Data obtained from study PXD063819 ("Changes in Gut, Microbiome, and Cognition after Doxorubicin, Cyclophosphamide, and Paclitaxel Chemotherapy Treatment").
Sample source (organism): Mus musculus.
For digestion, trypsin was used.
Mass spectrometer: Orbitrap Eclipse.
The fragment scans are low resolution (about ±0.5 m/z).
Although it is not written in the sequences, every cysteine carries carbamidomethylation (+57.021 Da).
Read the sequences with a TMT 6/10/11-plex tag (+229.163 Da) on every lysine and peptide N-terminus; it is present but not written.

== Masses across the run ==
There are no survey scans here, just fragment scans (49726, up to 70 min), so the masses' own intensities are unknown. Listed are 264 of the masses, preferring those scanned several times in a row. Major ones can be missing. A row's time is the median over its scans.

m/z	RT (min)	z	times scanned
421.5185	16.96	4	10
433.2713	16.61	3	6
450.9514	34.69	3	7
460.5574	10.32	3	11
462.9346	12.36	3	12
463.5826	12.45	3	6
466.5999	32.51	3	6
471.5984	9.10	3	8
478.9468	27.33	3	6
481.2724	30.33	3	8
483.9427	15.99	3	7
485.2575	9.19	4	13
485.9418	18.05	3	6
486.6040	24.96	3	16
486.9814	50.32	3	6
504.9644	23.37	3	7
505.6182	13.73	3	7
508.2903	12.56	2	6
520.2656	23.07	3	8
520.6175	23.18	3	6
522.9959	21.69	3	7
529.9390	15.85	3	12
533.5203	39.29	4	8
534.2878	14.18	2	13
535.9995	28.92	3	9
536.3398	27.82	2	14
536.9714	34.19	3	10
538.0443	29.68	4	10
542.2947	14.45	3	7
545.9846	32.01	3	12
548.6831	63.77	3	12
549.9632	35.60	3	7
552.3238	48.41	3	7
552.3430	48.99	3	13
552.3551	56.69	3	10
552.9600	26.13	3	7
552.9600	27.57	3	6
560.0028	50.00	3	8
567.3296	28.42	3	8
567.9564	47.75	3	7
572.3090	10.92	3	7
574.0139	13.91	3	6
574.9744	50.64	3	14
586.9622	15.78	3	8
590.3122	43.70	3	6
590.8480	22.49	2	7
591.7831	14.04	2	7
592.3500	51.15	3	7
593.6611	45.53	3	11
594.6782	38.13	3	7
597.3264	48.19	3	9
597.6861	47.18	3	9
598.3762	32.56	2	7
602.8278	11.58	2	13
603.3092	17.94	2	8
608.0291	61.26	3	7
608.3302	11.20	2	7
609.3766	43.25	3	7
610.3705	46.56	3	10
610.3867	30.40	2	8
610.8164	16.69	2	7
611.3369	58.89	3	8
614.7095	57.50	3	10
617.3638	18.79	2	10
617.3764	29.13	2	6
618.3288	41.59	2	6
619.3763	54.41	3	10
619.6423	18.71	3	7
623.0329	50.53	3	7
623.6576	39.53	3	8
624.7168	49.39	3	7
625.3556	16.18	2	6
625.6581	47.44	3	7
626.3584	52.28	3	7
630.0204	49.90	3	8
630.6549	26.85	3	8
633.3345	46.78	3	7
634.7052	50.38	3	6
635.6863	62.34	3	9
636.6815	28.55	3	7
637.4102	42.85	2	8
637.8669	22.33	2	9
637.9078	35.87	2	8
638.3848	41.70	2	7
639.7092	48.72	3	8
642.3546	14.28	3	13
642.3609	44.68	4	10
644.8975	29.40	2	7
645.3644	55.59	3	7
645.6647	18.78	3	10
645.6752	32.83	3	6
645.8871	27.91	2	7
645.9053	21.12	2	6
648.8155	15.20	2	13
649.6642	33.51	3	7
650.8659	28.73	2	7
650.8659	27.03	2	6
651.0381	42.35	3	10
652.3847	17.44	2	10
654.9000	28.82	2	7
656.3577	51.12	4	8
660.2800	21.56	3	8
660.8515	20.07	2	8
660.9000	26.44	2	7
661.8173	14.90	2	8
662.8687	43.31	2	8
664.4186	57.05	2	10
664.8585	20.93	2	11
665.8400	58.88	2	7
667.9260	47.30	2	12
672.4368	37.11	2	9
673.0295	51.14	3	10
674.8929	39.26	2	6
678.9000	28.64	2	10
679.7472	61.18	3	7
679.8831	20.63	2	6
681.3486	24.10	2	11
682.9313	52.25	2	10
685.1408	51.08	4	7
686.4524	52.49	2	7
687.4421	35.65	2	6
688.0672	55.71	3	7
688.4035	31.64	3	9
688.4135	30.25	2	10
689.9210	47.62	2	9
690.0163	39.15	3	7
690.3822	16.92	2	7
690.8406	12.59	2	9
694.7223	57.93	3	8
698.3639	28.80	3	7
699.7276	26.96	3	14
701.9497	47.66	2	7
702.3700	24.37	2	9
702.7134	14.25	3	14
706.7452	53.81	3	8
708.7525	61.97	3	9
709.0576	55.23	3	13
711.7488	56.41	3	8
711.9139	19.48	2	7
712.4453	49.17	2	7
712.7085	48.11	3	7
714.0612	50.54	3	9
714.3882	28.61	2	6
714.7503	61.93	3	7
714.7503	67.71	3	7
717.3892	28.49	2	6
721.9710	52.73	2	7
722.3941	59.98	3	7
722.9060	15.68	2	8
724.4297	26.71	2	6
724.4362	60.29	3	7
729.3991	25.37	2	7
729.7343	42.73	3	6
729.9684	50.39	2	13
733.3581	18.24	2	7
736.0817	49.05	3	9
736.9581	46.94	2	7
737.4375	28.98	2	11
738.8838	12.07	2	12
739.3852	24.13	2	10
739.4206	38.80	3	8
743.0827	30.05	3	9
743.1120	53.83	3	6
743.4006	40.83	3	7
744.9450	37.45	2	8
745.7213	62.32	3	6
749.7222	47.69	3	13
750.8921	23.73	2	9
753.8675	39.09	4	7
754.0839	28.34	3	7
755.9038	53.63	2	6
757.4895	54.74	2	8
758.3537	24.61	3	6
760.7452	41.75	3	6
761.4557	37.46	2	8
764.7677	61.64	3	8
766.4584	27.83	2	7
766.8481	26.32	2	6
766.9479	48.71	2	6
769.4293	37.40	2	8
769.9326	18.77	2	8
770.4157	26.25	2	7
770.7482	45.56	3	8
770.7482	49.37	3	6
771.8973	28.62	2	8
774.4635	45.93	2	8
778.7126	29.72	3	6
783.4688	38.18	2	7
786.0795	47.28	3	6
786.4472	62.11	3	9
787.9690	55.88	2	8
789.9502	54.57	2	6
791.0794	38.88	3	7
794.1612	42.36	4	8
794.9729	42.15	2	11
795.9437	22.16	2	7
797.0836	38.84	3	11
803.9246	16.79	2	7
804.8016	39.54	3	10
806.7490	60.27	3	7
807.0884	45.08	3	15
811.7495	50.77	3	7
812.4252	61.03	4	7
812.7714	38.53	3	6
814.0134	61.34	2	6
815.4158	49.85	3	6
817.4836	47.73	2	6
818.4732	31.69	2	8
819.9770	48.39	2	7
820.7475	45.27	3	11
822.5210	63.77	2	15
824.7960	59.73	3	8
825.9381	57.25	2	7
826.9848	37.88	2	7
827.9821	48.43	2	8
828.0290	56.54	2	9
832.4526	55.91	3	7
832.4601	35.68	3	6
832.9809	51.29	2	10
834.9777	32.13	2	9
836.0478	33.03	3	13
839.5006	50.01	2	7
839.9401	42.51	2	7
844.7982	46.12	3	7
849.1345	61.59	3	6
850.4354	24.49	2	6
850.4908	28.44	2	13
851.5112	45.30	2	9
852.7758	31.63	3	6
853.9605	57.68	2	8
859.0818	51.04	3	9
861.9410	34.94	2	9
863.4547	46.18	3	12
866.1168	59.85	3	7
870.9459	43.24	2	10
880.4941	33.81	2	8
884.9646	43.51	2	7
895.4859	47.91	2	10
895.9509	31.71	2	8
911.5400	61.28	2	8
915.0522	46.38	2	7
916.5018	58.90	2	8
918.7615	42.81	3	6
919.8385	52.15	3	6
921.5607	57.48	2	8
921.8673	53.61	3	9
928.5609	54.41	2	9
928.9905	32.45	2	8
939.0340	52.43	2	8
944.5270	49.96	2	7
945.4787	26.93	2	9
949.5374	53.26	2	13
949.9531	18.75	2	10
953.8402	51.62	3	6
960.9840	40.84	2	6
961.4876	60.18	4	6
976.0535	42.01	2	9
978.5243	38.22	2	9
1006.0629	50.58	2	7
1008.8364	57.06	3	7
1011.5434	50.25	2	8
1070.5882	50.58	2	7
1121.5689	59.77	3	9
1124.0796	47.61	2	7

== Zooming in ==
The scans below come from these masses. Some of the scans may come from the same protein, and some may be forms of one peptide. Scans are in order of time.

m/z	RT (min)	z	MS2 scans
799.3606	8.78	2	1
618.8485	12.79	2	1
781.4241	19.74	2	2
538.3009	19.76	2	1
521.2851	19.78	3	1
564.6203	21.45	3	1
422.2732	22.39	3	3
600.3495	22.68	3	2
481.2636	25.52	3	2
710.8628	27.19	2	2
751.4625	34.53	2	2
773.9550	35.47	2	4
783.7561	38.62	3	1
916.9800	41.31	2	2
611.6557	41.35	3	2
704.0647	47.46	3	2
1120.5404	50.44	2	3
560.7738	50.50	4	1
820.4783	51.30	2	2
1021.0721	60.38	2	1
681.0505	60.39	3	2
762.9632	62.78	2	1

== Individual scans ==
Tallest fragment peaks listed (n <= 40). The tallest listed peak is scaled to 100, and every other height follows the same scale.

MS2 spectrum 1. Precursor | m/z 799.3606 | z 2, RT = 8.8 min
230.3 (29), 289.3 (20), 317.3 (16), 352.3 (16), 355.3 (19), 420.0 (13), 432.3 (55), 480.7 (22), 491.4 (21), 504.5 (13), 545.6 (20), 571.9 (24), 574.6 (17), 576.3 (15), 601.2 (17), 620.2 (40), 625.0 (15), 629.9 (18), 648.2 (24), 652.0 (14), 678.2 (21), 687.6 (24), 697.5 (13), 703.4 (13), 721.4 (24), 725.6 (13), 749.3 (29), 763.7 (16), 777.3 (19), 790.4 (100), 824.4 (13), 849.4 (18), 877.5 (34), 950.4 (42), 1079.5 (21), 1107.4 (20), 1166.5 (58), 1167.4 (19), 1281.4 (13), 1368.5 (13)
Fragment annotation:
- 790.4: parent-H2O++
- 1166.5: y(10)
- 432.3: b(2)
- 950.4: y(8)
- 620.2: y(5)
- 877.5: b(6)
- 749.3: b(5)
- 648.2: b(4)
- 721.4: y(6) or a(5)
- 491.4: a(3) or y(4)
- 1079.5: y(9)
- 289.3: a(1)
- 1107.4: b(8)
- 1167.4: y(10) iso1
- 849.4: y(7)
- 317.3: b(1)
- 352.3: y(6)-H2O++
- 1281.4: y(11)
- 703.4: y(6)-H2O
Top candidate: SDSETQTENSDR, 0.99
From: Inositol polyphosphate 1-phosphatase (Inpp1, P49442)

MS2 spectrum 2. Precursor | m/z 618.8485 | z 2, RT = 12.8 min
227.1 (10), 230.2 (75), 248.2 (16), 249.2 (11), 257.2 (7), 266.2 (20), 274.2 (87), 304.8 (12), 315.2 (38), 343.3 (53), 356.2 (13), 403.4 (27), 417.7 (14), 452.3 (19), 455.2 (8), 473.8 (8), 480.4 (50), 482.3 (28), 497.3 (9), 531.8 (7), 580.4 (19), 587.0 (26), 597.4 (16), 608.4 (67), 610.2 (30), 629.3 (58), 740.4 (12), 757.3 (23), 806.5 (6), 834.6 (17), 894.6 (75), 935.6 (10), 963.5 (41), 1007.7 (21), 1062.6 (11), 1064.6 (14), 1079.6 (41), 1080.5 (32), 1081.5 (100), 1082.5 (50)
Fragment annotation:
- 274.2: y(2)
- 894.6: y(7)
- 608.4: b(3)
- 629.3: y(5)
- 343.3: b(1)
- 480.4: b(2)
- 963.5: b(6)
- 315.2: a(1) or y(5)++
- 610.2: parent-H2O++
- 482.3: b(6)++
- 403.4: y(3)
- 757.3: y(6)
- 452.3: a(2)
- 580.4: a(3)
- 834.6: b(5)
- 740.4: y(6)-NH3
- 1062.6: b(7)
- 935.6: a(6)
- 257.2: y(2)-NH3
- 531.8: b(7)++
- 806.5: a(5)
Top candidate: LHQPEEVR, 0.99
From: Ectonucleoside triphosphate diphosphohydrolase 5 (Entpd5, Q9WUZ9)

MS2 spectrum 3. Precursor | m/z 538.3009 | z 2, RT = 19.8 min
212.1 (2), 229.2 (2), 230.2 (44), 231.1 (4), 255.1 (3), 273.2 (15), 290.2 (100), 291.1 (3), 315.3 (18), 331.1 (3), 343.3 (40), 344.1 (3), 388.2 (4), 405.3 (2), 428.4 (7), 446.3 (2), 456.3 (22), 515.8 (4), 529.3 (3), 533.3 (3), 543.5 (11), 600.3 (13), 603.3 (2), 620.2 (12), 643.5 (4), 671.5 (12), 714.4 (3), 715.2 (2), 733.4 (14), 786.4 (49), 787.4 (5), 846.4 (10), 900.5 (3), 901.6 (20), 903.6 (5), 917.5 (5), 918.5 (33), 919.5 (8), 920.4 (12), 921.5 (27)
Fragment annotation:
- 290.2: y(2)
- 786.4: b(5)
- 343.3: b(1)
- 456.3: b(2)
- 901.6: b(6)
- 315.3: a(1)
- 273.2: y(2)-NH3
- 733.4: y(6)
- 620.2: y(5)
- 543.5: b(3)
- 428.4: a(2)
- 787.4: b(5) iso1
- 529.3: parent-H2O++
- 533.3: y(4)
- 603.3: y(5)-NH3
Top candidate: LLSNEDR, 0.75 or ILSNEDR, 0.25
Mass alone cannot separate the I and L versions.
From: Tyrosine-protein kinase BAZ1B (Baz1b, Q9Z277) (or a close relative)

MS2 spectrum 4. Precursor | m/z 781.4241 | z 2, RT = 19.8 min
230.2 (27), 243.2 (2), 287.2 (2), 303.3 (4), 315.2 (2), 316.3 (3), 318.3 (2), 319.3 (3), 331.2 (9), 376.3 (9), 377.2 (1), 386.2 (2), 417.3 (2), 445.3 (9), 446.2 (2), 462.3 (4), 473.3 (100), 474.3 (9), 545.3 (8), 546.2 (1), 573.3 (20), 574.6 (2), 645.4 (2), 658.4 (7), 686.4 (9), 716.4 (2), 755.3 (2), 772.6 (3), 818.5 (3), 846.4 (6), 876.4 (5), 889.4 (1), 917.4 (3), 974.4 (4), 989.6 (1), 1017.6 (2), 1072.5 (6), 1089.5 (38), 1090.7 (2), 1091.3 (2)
Fragment annotation:
- 473.3: y(2)
- 1089.5: b(8)
- 573.3: b(3)
- 445.3: b(2)
- 331.2: b(1)
- 474.3: y(2) iso1
- 686.4: b(4)
- 376.3: y(1)
- 545.3: a(3)
- 658.4: a(4)
- 846.4: b(5)
- 1072.5: b(8)-NH3
- 876.4: y(6)
- 974.4: b(7)
- 303.3: a(1)
- 818.5: a(5)
- 917.4: b(6)
- 772.6: parent-H2O++
- 645.4: y(4)
- 446.2: b(2) iso1
- 417.3: a(2)
- 1090.7: b(8) iso1
- 377.2: y(1) iso1
Top candidate: TNQICAGDPK, 0.99
From: Granzyme B(G,H) (Gzmb, P04187)

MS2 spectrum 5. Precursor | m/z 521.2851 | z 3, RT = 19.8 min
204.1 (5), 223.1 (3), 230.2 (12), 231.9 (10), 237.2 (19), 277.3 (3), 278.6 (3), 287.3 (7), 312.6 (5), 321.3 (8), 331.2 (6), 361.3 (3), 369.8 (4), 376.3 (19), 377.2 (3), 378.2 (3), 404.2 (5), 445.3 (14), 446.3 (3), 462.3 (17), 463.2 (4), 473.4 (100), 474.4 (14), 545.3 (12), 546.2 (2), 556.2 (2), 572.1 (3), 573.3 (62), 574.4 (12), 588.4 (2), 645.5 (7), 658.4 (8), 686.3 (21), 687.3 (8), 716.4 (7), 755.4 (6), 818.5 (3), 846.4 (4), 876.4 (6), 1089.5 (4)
The same neutral mass as scan 4, at another charge and at about the same time. Recurring here: that scan's b(3), b(4), b(5), b(8), y(1), y(2), y(4) and y(6).
Fragment annotation:
- 473.4: y(2)
- 573.3: b(3)
- 686.3: b(4)
- 376.3: y(1)
- 237.2: y(2)++
- 474.4: y(2) iso1
- 445.3: b(2)
- 545.3: a(3) or b(8)++
- 574.4: b(3) iso1
- 687.3: b(4) iso1
- 658.4: a(4)
- 645.5: y(4)
- 716.4: y(5)
- 876.4: y(6)
- 331.2: b(1)
- 846.4: b(5)
- 1089.5: b(8)
- 446.3: b(2) iso1
- 377.2: y(1) iso1
- 556.2: b(3)-NH3
- 588.4: y(3)
Top candidate: TNQICAGDPK, 0.99
From: Granzyme B(G,H) (Gzmb, P04187)

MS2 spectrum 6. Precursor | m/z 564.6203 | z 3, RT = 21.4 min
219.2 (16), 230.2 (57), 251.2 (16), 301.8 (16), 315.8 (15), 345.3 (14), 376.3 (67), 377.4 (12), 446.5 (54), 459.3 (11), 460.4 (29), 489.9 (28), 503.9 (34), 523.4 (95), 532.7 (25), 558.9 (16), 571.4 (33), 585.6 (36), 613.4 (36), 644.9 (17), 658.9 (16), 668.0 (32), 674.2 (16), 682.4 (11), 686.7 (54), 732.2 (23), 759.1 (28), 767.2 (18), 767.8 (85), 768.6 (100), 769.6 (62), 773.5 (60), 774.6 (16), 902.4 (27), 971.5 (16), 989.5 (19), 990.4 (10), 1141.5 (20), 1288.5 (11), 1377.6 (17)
Fragment annotation:
- 523.4: y(2)
- 376.3: y(1)
- 773.5: y(4)
- 613.4: b(3)-NH3
- 585.6: b(7)++
- 503.9: b(6)++
- 460.4: b(5)++
- 902.4: y(5)
- 989.5: b(6)-NH3
- 558.9: parent-H2O+++
- 674.2: y(8)++
- 251.2: b(2)++
- 658.9: b(8)++
- 774.6: y(4) iso1
- 315.8: b(3)++
- 345.3: b(1)
- 377.4: y(1) iso1
- 990.4: b(6)-NH3 iso1
Top candidate: DRECESYFK, 0.99
From: Granzyme B(G,H) (Gzmb, P04187)

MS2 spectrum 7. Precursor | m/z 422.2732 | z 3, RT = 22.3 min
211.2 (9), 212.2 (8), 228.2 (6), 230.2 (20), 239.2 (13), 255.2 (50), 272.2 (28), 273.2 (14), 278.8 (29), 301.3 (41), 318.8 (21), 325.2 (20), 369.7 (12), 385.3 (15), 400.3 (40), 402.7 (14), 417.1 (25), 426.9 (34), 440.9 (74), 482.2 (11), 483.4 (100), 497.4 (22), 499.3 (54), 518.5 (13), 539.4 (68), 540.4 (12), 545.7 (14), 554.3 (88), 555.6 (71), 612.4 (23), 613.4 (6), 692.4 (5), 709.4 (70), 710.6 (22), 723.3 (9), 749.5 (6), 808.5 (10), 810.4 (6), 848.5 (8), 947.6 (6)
Fragment annotation:
- 440.9: b(6)++
- 709.4: y(6)
- 539.4: b(3)-NH3
- 499.3: y(4)
- 255.2: y(2)-NH3
- 301.3: b(1)
- 400.3: b(2)
- 278.8: b(3)++
- 272.2: y(2)
- 612.4: y(5)
- 497.4: b(7)++
- 710.6: y(6) iso1
- 385.3: y(3)
- 545.7: b(8)++
- 540.4: b(3)-NH3 iso1
- 482.2: y(4)-NH3
- 848.5: y(7)-NH3
- 947.6: y(8)-NH3
- 749.5: b(5)-NH3
- 613.4: y(5) iso1
- 692.4: y(6)-NH3
Top candidate: AVRPLNLPR, 0.99
From: Granzyme B(G,H) (Gzmb, P04187) (or a close relative)

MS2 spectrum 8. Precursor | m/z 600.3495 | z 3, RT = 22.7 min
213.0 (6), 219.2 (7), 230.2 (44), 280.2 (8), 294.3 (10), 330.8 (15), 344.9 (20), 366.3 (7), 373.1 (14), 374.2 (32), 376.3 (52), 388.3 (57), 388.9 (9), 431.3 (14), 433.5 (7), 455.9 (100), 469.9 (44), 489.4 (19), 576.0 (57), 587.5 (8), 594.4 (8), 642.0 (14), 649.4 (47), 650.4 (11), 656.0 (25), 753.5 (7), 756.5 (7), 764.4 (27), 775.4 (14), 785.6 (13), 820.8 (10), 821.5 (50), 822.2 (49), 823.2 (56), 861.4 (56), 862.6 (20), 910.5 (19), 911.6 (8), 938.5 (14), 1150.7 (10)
Fragment annotation:
- 388.3: b(3)++
- 576.0: b(6)++
- 861.4: y(5)
- 376.3: y(1)
- 649.4: y(3)
- 469.9: b(4)++
- 764.4: y(4)
- 656.0: b(7)++
- 862.6: y(5) iso1
- 344.9: b(2)++
- 489.4: y(2)
- 938.5: b(4)
- 775.4: b(3)
- 431.3: y(5)++
- 650.4: y(3) iso1
- 1150.7: b(6)
- 294.3: b(1)++
- 594.4: parent-H2O+++
- 587.5: b(1)
Top candidate: KTSYPDCIK, 0.99
From: Serotransferrin (Tf, Q921I1)

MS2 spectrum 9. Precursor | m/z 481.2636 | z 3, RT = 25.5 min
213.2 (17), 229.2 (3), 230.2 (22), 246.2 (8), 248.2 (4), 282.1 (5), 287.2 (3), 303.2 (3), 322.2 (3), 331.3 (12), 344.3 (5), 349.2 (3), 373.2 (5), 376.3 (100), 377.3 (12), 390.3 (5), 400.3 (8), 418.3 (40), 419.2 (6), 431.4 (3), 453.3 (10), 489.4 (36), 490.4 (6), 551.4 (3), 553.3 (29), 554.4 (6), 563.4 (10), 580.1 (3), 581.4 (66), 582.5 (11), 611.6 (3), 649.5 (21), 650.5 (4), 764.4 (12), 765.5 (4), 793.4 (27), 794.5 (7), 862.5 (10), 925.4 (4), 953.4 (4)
Relative to scan 8, the neutral mass is about 357.26 Da lighter. Recurring here: that scan's y(1), y(2), y(3), y(4) and y(5)++. Moved by the same mass: that scan's b(3) to 418.3 (b(2) here), b(4) to 581.4 (b(3) here), b(6) to 793.4 (b(5) here).
Fragment annotation:
- 376.3: y(1)
- 581.4: b(3)
- 418.3: b(2)
- 489.4: y(2)
- 553.3: a(3)
- 793.4: b(5)
- 649.5: y(3)
- 377.3: y(1) iso1
- 331.3: b(1)
- 764.4: y(4)
- 582.5: b(3) iso1
- 563.4: b(3)-H2O
- 400.3: b(2)-H2O
- 794.5: b(5) iso1
- 490.4: y(2) iso1
- 419.2: b(2) iso1
- 390.3: a(2)
- 650.5: y(3) iso1
- 765.5: y(4) iso1
- 953.4: b(6)
- 431.4: y(5)++
- 303.2: a(1)
Top candidate: TSYPDCIK, 0.99
From: Serotransferrin (Tf, Q921I1)

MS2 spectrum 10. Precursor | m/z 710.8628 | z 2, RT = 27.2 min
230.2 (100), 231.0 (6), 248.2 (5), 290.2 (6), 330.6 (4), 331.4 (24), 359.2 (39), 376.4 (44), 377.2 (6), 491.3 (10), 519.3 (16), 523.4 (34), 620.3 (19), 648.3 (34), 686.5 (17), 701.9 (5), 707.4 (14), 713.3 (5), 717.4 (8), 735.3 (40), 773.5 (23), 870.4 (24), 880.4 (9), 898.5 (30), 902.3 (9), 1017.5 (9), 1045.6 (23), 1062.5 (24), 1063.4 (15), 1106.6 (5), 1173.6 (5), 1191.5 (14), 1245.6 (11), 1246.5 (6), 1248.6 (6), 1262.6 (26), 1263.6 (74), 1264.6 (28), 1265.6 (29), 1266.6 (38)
Compared with scan 6, this peptide measures about 271.13 Da lighter. Shared peaks include scan 6's y(1), y(2) and y(4).
Fragment annotation:
- 376.4: y(1)
- 735.3: b(4)
- 359.2: b(1)
- 648.3: b(3)
- 523.4: y(2)
- 898.5: b(5)
- 331.4: a(1)
- 1062.5: y(6)
- 773.5: y(4)
- 1045.6: b(6)
- 620.3: a(3)
- 686.5: y(3)
- 519.3: b(2)
- 1063.4: y(6) iso1
- 707.4: a(4)
- 491.3: a(2)
- 1017.5: a(6)
- 880.4: b(5)-H2O
- 717.4: b(4)-H2O
- 377.2: y(1) iso1
- 701.9: parent-H2O++
Top candidate: ECESYFK, 0.99
From: Granzyme B(G,H) (Gzmb, P04187)

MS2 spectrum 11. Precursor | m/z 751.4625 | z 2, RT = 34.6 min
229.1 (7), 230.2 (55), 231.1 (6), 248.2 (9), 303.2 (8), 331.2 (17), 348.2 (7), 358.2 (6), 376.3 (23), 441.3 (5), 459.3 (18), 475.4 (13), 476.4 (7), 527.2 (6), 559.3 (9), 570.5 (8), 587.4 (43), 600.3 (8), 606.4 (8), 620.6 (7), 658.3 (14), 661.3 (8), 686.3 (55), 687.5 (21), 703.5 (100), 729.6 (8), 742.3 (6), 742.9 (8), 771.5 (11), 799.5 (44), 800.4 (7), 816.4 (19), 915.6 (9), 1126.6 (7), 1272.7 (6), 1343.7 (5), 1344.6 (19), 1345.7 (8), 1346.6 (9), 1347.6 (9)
Fragment annotation:
- 703.5: y(4)
- 686.3: b(4)
- 799.5: b(5)
- 587.4: b(3)
- 376.3: y(1)
- 816.4: y(5)
- 459.3: b(2)
- 331.2: b(1)
- 658.3: a(4)
- 475.4: y(2)
- 771.5: a(5)
- 559.3: a(3)
- 915.6: y(6)
- 303.2: a(1)
- 606.4: y(3)
- 800.4: b(5) iso1
- 1126.6: b(8)
- 358.2: y(1)-H2O
- 441.3: b(2)-H2O
Top candidate: TQQVIPMVK, 0.99
From: Granzyme B(G,H) (Gzmb, P04187)

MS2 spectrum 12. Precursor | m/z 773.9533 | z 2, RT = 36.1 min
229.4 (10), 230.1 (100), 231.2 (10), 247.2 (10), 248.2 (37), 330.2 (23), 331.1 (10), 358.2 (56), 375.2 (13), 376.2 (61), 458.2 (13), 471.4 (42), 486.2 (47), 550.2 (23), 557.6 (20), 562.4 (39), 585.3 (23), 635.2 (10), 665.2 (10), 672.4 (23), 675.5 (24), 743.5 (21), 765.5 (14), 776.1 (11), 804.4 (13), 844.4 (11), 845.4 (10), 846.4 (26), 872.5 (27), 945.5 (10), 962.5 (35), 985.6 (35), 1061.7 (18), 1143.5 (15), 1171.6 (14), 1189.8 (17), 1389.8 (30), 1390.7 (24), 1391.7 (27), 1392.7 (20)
Fragment annotation:
- 376.2: y(1)
- 358.2: b(1)
- 486.2: b(2)
- 562.4: y(2)
- 985.6: b(7)
- 962.5: y(6)
- 872.5: b(6)
- 675.5: y(3)
- 330.2: a(1)
- 585.3: b(3)
- 672.4: b(4)
- 743.5: b(5)
- 1061.7: y(7)
- 1189.8: y(8)
- 1171.6: b(8)
- 804.4: y(4)
- 458.2: a(2)
- 945.5: y(6)-NH3
Top candidate: QQVSAELWK, 0.99
From: Tyrosine-protein kinase BAZ1B (Baz1b, Q9Z277)

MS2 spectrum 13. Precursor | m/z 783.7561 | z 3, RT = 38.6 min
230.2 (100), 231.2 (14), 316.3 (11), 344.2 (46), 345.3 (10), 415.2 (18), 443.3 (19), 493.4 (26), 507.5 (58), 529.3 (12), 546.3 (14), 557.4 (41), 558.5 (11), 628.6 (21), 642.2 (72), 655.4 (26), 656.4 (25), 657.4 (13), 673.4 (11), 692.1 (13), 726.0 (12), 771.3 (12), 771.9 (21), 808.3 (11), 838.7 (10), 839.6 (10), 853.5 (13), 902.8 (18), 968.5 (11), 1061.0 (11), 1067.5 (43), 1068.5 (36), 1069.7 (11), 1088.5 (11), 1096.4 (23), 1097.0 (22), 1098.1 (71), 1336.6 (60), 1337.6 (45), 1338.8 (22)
Fragment annotation:
- 642.2: b(8)++
- 1336.6: y(12)
- 507.5: b(5)++
- 344.2: b(1)
- 1337.6: y(12) iso1
- 1067.5: y(9)
- 557.4: b(3)
- 1068.5: y(9) iso1
- 771.9: b(10)++
- 443.3: b(2)
- 902.8: b(12)++
- 415.2: a(2)
- 546.3: y(5)
- 529.3: a(3)
- 1088.5: b(16)++
- 968.5: y(8)
- 316.3: a(1)
- 558.5: b(3) iso1
- 808.3: y(7)
- 838.7: y(13)-H2O++
Top candidate: NVNVKPGDVCYVAGWGR, 0.99
From: Granzyme B(G,H) (Gzmb, P04187)

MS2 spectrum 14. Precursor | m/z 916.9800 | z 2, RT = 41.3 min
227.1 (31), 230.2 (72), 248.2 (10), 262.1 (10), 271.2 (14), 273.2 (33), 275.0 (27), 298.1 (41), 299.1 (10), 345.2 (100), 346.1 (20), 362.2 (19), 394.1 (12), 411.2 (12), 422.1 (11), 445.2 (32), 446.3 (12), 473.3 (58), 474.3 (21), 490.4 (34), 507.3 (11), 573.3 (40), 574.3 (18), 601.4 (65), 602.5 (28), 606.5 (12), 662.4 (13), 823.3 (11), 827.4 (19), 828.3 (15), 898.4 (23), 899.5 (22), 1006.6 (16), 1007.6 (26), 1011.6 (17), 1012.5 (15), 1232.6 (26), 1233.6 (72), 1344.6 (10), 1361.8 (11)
Fragment annotation:
- 345.2: b(1)
- 601.4: b(3)
- 473.3: b(2)
- 573.3: a(3)
- 445.2: a(2)
- 602.5: b(3) iso1
- 1232.6: y(11)
- 898.4: b(6)
- 474.3: b(2) iso1
- 827.4: b(5)
- 1011.6: b(7)
- 1006.6: y(9)
- 271.2: y(2)-NH3
- 662.4: y(6)
Top candidate: DQQPEAICGGFLIR, 0.99
From: Granzyme B(G,H) (Gzmb, P04187)

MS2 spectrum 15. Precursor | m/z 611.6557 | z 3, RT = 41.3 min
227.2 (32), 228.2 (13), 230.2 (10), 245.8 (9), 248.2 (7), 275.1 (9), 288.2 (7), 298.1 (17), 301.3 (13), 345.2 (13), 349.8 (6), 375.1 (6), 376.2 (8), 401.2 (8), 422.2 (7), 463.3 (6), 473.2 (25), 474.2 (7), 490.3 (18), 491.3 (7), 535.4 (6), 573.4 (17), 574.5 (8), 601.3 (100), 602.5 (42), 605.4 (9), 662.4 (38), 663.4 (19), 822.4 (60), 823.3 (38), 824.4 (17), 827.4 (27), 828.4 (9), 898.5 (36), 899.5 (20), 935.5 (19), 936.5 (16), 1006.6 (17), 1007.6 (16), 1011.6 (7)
Same neutral mass as scan 14, in a different charge state and at about the same time. Shared peaks include scan 14's b(1), b(2), b(3), b(5), b(6), b(7), y(6) and y(9).
Fragment annotation:
- 601.3: b(3)
- 822.4: y(7)
- 602.5: b(3) iso1
- 823.3: y(7) iso1
- 662.4: y(6)
- 898.5: b(6)
- 827.4: b(5)
- 473.2: b(2)
- 899.5: b(6) iso1
- 663.4: y(6) iso1
- 935.5: y(8)
- 573.4: a(3)
- 1006.6: y(9)
- 345.2: b(1)
- 301.3: b(3)++
- 605.4: y(5)
- 828.4: b(5) iso1
- 401.2: y(3)
- 288.2: y(2)
- 1011.6: b(7)
- 474.2: b(2) iso1
- 349.8: b(4)++
Top candidate: DQQPEAICGGFLIR, 0.99
From: Granzyme B(G,H) (Gzmb, P04187)

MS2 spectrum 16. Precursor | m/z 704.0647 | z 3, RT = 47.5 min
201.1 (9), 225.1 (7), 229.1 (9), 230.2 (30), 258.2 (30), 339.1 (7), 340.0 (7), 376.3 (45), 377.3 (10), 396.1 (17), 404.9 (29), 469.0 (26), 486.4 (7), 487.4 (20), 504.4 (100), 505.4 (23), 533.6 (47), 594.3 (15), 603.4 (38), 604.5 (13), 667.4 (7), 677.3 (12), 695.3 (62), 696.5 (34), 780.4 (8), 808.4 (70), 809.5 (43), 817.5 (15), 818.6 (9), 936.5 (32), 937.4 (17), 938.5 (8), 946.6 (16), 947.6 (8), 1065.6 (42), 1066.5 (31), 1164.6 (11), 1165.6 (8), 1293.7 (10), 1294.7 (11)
Fragment annotation:
- 504.4: y(2)
- 808.4: b(5)
- 695.3: b(4)
- 533.6: b(7)++
- 376.3: y(1)
- 809.5: b(5) iso1
- 1065.6: b(7)
- 603.4: y(3)
- 936.5: b(6)
- 1066.5: b(7) iso1
- 404.9: b(5)++
- 469.0: b(6)++
- 505.4: y(2) iso1
- 487.4: y(2)-NH3
- 937.4: b(6) iso1
- 946.6: y(6)
- 594.3: b(3)
- 817.5: y(5)
- 604.5: y(3) iso1
- 677.3: b(4)-H2O
- 1164.6: b(8)
- 1293.7: b(9)
- 377.3: y(1) iso1
- 818.6: y(5) iso1
- 1165.6: b(8) iso1
- 780.4: a(5)
- 947.6: y(6) iso1
- 667.4: a(4)
- 486.4: y(2)-H2O
Top candidate: YSNTLQEVELTVQK, 0.99
From: Granzyme B(G,H) (Gzmb, P04187)

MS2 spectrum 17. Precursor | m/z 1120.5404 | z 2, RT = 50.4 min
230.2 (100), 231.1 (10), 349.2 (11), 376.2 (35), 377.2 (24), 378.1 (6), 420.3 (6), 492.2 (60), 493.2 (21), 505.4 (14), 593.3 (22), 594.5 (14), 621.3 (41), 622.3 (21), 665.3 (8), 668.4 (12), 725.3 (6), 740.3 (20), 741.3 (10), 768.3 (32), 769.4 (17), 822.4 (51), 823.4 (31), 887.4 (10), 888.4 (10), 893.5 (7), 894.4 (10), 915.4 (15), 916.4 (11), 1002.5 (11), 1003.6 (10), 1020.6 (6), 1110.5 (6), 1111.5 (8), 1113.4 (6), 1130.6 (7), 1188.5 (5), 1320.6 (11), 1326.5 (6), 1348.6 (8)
Fragment annotation:
- 492.2: b(2)
- 822.4: y(5)
- 621.3: b(3)
- 376.2: y(1)
- 768.3: b(4)
- 823.4: y(5) iso1
- 377.2: b(1)
- 593.3: a(3)
- 622.3: b(3) iso1
- 493.2: b(2) iso1
- 740.3: a(4)
- 769.4: b(4) iso1
- 915.4: b(5)
- 505.4: y(2)
- 668.4: y(3)
- 916.4: b(5) iso1
- 349.2: a(1)
- 1002.5: b(6)
- 887.4: a(5)
- 1111.5: parent-H2O++
- 1130.6: b(7)
- 893.5: y(6)
- 725.3: y(4)
- 1113.4: b(7)-NH3
- 378.1: b(1) iso1
- 1110.5: y(8)
Top candidate: FDEFFSQGCAPGYEK, 0.99
From: Serotransferrin (Tf, Q921I1)

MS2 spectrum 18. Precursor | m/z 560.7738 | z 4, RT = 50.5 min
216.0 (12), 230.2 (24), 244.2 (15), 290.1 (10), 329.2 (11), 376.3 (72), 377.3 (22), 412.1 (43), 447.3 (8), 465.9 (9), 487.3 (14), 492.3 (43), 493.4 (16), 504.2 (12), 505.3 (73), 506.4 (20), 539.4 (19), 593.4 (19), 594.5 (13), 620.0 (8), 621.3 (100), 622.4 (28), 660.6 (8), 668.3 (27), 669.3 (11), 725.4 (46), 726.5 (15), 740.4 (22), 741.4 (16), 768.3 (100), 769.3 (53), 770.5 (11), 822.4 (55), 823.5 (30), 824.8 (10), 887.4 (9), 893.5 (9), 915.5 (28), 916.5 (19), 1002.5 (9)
Same neutral mass as scan 17, at another charge and at about the same time. Shared peaks include scan 17's b(5), b(6), y(1), y(2), y(3), y(4), y(5) and y(6).
Fragment annotation:
- 621.3: b(3)
- 768.3: b(4)
- 505.3: y(2)
- 376.3: y(1)
- 822.4: y(5)
- 769.3: b(4) iso1
- 725.4: y(4)
- 492.3: b(2)
- 823.5: y(5) iso1
- 622.4: b(3) iso1
- 915.5: b(5)
- 668.3: y(3)
- 740.4: a(4)
- 506.4: y(2) iso1
- 916.5: b(5) iso1
- 493.4: b(2) iso1
- 726.5: y(4) iso1
- 487.3: y(2)-H2O
- 669.3: y(3) iso1
- 893.5: y(6)
- 1002.5: b(6)
- 887.4: a(5)
- 620.0: y(9)++
- 447.3: y(6)++
Top candidate: FDEFFSQGCAPGYEK, 0.99
From: Serotransferrin (Tf, Q921I1)

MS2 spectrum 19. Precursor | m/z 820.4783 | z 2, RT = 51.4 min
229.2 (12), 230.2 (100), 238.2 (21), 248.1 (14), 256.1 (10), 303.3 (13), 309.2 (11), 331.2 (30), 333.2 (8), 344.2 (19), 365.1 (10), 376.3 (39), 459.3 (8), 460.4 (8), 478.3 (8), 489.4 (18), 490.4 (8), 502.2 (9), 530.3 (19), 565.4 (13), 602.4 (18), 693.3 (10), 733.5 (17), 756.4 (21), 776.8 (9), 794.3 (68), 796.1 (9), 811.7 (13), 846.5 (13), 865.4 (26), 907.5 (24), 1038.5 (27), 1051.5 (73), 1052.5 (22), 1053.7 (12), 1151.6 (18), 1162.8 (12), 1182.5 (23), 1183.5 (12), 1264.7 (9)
Fragment annotation:
- 794.3: b(5)
- 376.3: y(1)
- 331.2: b(1)
- 1038.5: b(7)
- 907.5: b(6)
- 489.4: y(2)
- 602.4: y(3)
- 1151.6: b(8)
- 733.5: y(4)
- 846.5: y(5)
- 303.3: a(1)
- 565.4: b(3)
- 811.7: parent-H2O++
- 1162.8: y(8)
- 1264.7: b(9)
- 478.3: b(2)
Top candidate: TFSNDIMLLK, 0.99
From: Granzyme B(G,H) (Gzmb, P04187)

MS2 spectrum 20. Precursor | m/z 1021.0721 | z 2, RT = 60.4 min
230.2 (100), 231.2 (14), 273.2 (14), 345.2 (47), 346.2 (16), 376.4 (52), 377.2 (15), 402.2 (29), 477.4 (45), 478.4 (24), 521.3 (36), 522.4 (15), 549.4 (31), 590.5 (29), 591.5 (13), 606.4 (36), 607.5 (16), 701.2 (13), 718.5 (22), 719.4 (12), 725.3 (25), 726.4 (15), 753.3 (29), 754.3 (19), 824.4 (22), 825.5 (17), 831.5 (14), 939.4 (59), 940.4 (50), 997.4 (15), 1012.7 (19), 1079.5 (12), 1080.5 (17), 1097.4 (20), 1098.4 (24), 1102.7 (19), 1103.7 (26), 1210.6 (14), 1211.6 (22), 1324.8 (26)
Fragment annotation:
- 939.4: b(7)
- 376.4: y(1)
- 345.2: b(1)
- 477.4: y(2)
- 521.3: a(3)
- 606.4: b(4)
- 549.4: b(3)
- 402.2: b(2)
- 590.5: y(3)
- 753.3: b(5)
- 725.3: a(5)
- 718.5: y(4)
- 824.4: b(6)
- 1097.4: b(9)
- 1102.7: y(8)
- 607.5: b(4) iso1
- 377.2: y(1) iso1
- 1210.6: b(10)
- 831.5: y(5)
- 591.5: y(3) iso1
- 1079.5: b(9)-H2O
- 719.4: y(4) iso1
Top candidate: DGFGFADGTLLQLTK, 0.99
From: Ectonucleoside triphosphate diphosphohydrolase 5 (Entpd5, Q9WUZ9)

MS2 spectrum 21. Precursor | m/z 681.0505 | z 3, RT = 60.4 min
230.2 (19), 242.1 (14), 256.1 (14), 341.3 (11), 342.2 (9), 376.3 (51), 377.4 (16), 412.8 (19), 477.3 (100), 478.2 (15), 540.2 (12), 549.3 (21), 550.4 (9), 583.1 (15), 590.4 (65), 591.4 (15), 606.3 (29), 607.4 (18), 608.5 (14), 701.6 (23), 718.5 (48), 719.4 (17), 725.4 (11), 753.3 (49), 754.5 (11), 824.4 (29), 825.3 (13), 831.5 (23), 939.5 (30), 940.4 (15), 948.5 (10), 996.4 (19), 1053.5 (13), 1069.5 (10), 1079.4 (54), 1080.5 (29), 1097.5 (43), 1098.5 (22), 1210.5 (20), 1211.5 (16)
Same neutral mass as scan 20, at another charge and at about the same time. Recurring here: scan 20's b(7), b(9), b(10), y(1), y(2), y(3), y(4) and y(5).
Fragment annotation:
- 477.3: y(2)
- 590.4: y(3)
- 376.3: y(1)
- 753.3: b(5)
- 718.5: y(4)
- 1097.5: b(9)
- 939.5: b(7)
- 606.3: b(4)
- 824.4: b(6)
- 831.5: y(5)
- 1098.5: b(9) iso1
- 549.3: b(3)
- 1210.5: b(10)
- 412.8: b(6)++
- 996.4: b(8)
- 719.4: y(4) iso1
- 1211.5: b(10) iso1
- 377.4: y(1) iso1
- 591.4: y(3) iso1
- 478.2: y(2) iso1
- 940.4: b(7) iso1
- 825.3: b(6) iso1
- 754.5: b(5) iso1
- 725.4: a(5)
- 550.4: b(3) iso1
Top candidate: DGFGFADGTLLQLTK, 0.99
From: Ectonucleoside triphosphate diphosphohydrolase 5 (Entpd5, Q9WUZ9)

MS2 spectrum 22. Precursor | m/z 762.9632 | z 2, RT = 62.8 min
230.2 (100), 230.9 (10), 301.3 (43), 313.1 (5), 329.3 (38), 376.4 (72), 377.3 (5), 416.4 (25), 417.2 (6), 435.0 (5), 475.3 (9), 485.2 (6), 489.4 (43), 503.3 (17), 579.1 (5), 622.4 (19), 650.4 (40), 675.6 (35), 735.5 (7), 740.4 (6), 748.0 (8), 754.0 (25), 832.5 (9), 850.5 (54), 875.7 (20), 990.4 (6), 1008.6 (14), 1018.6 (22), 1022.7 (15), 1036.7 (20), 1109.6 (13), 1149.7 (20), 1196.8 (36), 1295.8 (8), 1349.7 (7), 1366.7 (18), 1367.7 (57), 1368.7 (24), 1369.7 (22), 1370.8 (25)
Fragment annotation:
- 376.4: y(1)
- 850.5: b(6)
- 301.3: a(1)
- 489.4: y(2)
- 650.4: b(4)
- 329.3: b(1)
- 1196.8: y(8)
- 675.6: y(3)
- 754.0: parent-H2O++
- 416.4: b(2)
- 1018.6: b(7)-H2O
- 875.7: y(5)
- 1036.7: b(7)
- 1149.7: b(8)
- 622.4: a(4)
- 503.3: b(3)
- 1022.7: y(6)
- 1109.6: y(7)
- 832.5: b(6)-H2O
- 475.3: a(3)
- 735.5: a(5)
- 417.2: b(2) iso1
- 377.3: y(1) iso1
Top candidate: VSSFLSWIK, 0.99
From: Granzyme B(G,H) (Gzmb, P04187)

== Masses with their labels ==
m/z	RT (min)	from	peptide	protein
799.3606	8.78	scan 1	SDSETQTENSDR	Inpp1
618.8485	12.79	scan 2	LHQPEEVR	Entpd5
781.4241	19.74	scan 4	TNQICAGDPK	Gzmb
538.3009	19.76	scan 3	LLSNEDR (I or L uncertain)	Baz1b (or a close relative)
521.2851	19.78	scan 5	TNQICAGDPK	Gzmb
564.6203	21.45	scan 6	DRECESYFK	Gzmb
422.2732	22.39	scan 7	AVRPLNLPR	Gzmb (or a close relative)
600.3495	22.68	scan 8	KTSYPDCIK	Tf
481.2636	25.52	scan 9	TSYPDCIK	Tf
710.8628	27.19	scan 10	ECESYFK	Gzmb
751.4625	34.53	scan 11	TQQVIPMVK	Gzmb
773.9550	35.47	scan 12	QQVSAELWK	Baz1b
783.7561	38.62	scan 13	NVNVKPGDVCYVAGWGR	Gzmb
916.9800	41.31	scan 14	DQQPEAICGGFLIR	Gzmb
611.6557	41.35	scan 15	DQQPEAICGGFLIR	Gzmb
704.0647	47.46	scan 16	YSNTLQEVELTVQK	Gzmb
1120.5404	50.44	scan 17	FDEFFSQGCAPGYEK	Tf
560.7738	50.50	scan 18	FDEFFSQGCAPGYEK	Tf
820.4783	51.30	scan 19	TFSNDIMLLK	Gzmb
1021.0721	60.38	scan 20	DGFGFADGTLLQLTK	Entpd5
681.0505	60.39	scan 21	DGFGFADGTLLQLTK	Entpd5
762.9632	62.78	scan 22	VSSFLSWIK	Gzmb

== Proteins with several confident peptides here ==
- Scans 2, 20 and 21: 2 peptides of Ectonucleoside triphosphate diphosphohydrolase 5 (Entpd5, Q9WUZ9). These scans cover residues 314-321 and 388-402 of its 427 residues.
- Scans 3 and 12: 2 peptides of Tyrosine-protein kinase BAZ1B (Baz1b, Q9Z277). These scans cover residues 506-512 and 771-779 of its 1479 residues. 1 of the peptides could also come from a close relative.
- Scans 4, 5, 6, 7, 10, 11, 13, 14, 15, 16, 19 and 22: 10 peptides of Granzyme B(G,H) (Gzmb, P04187). These scans cover residues 42-55, 85-93, 104-113, 123-131, 133-149, 156-178, 184-193 and 233-241 of its 247 residues. 1 of the peptides could also come from a close relative.
- Scans 8, 9, 17 and 18: 3 peptides of Serotransferrin (Tf, Q921I1). These scans cover residues 61-69 and 498-512 of its 697 residues.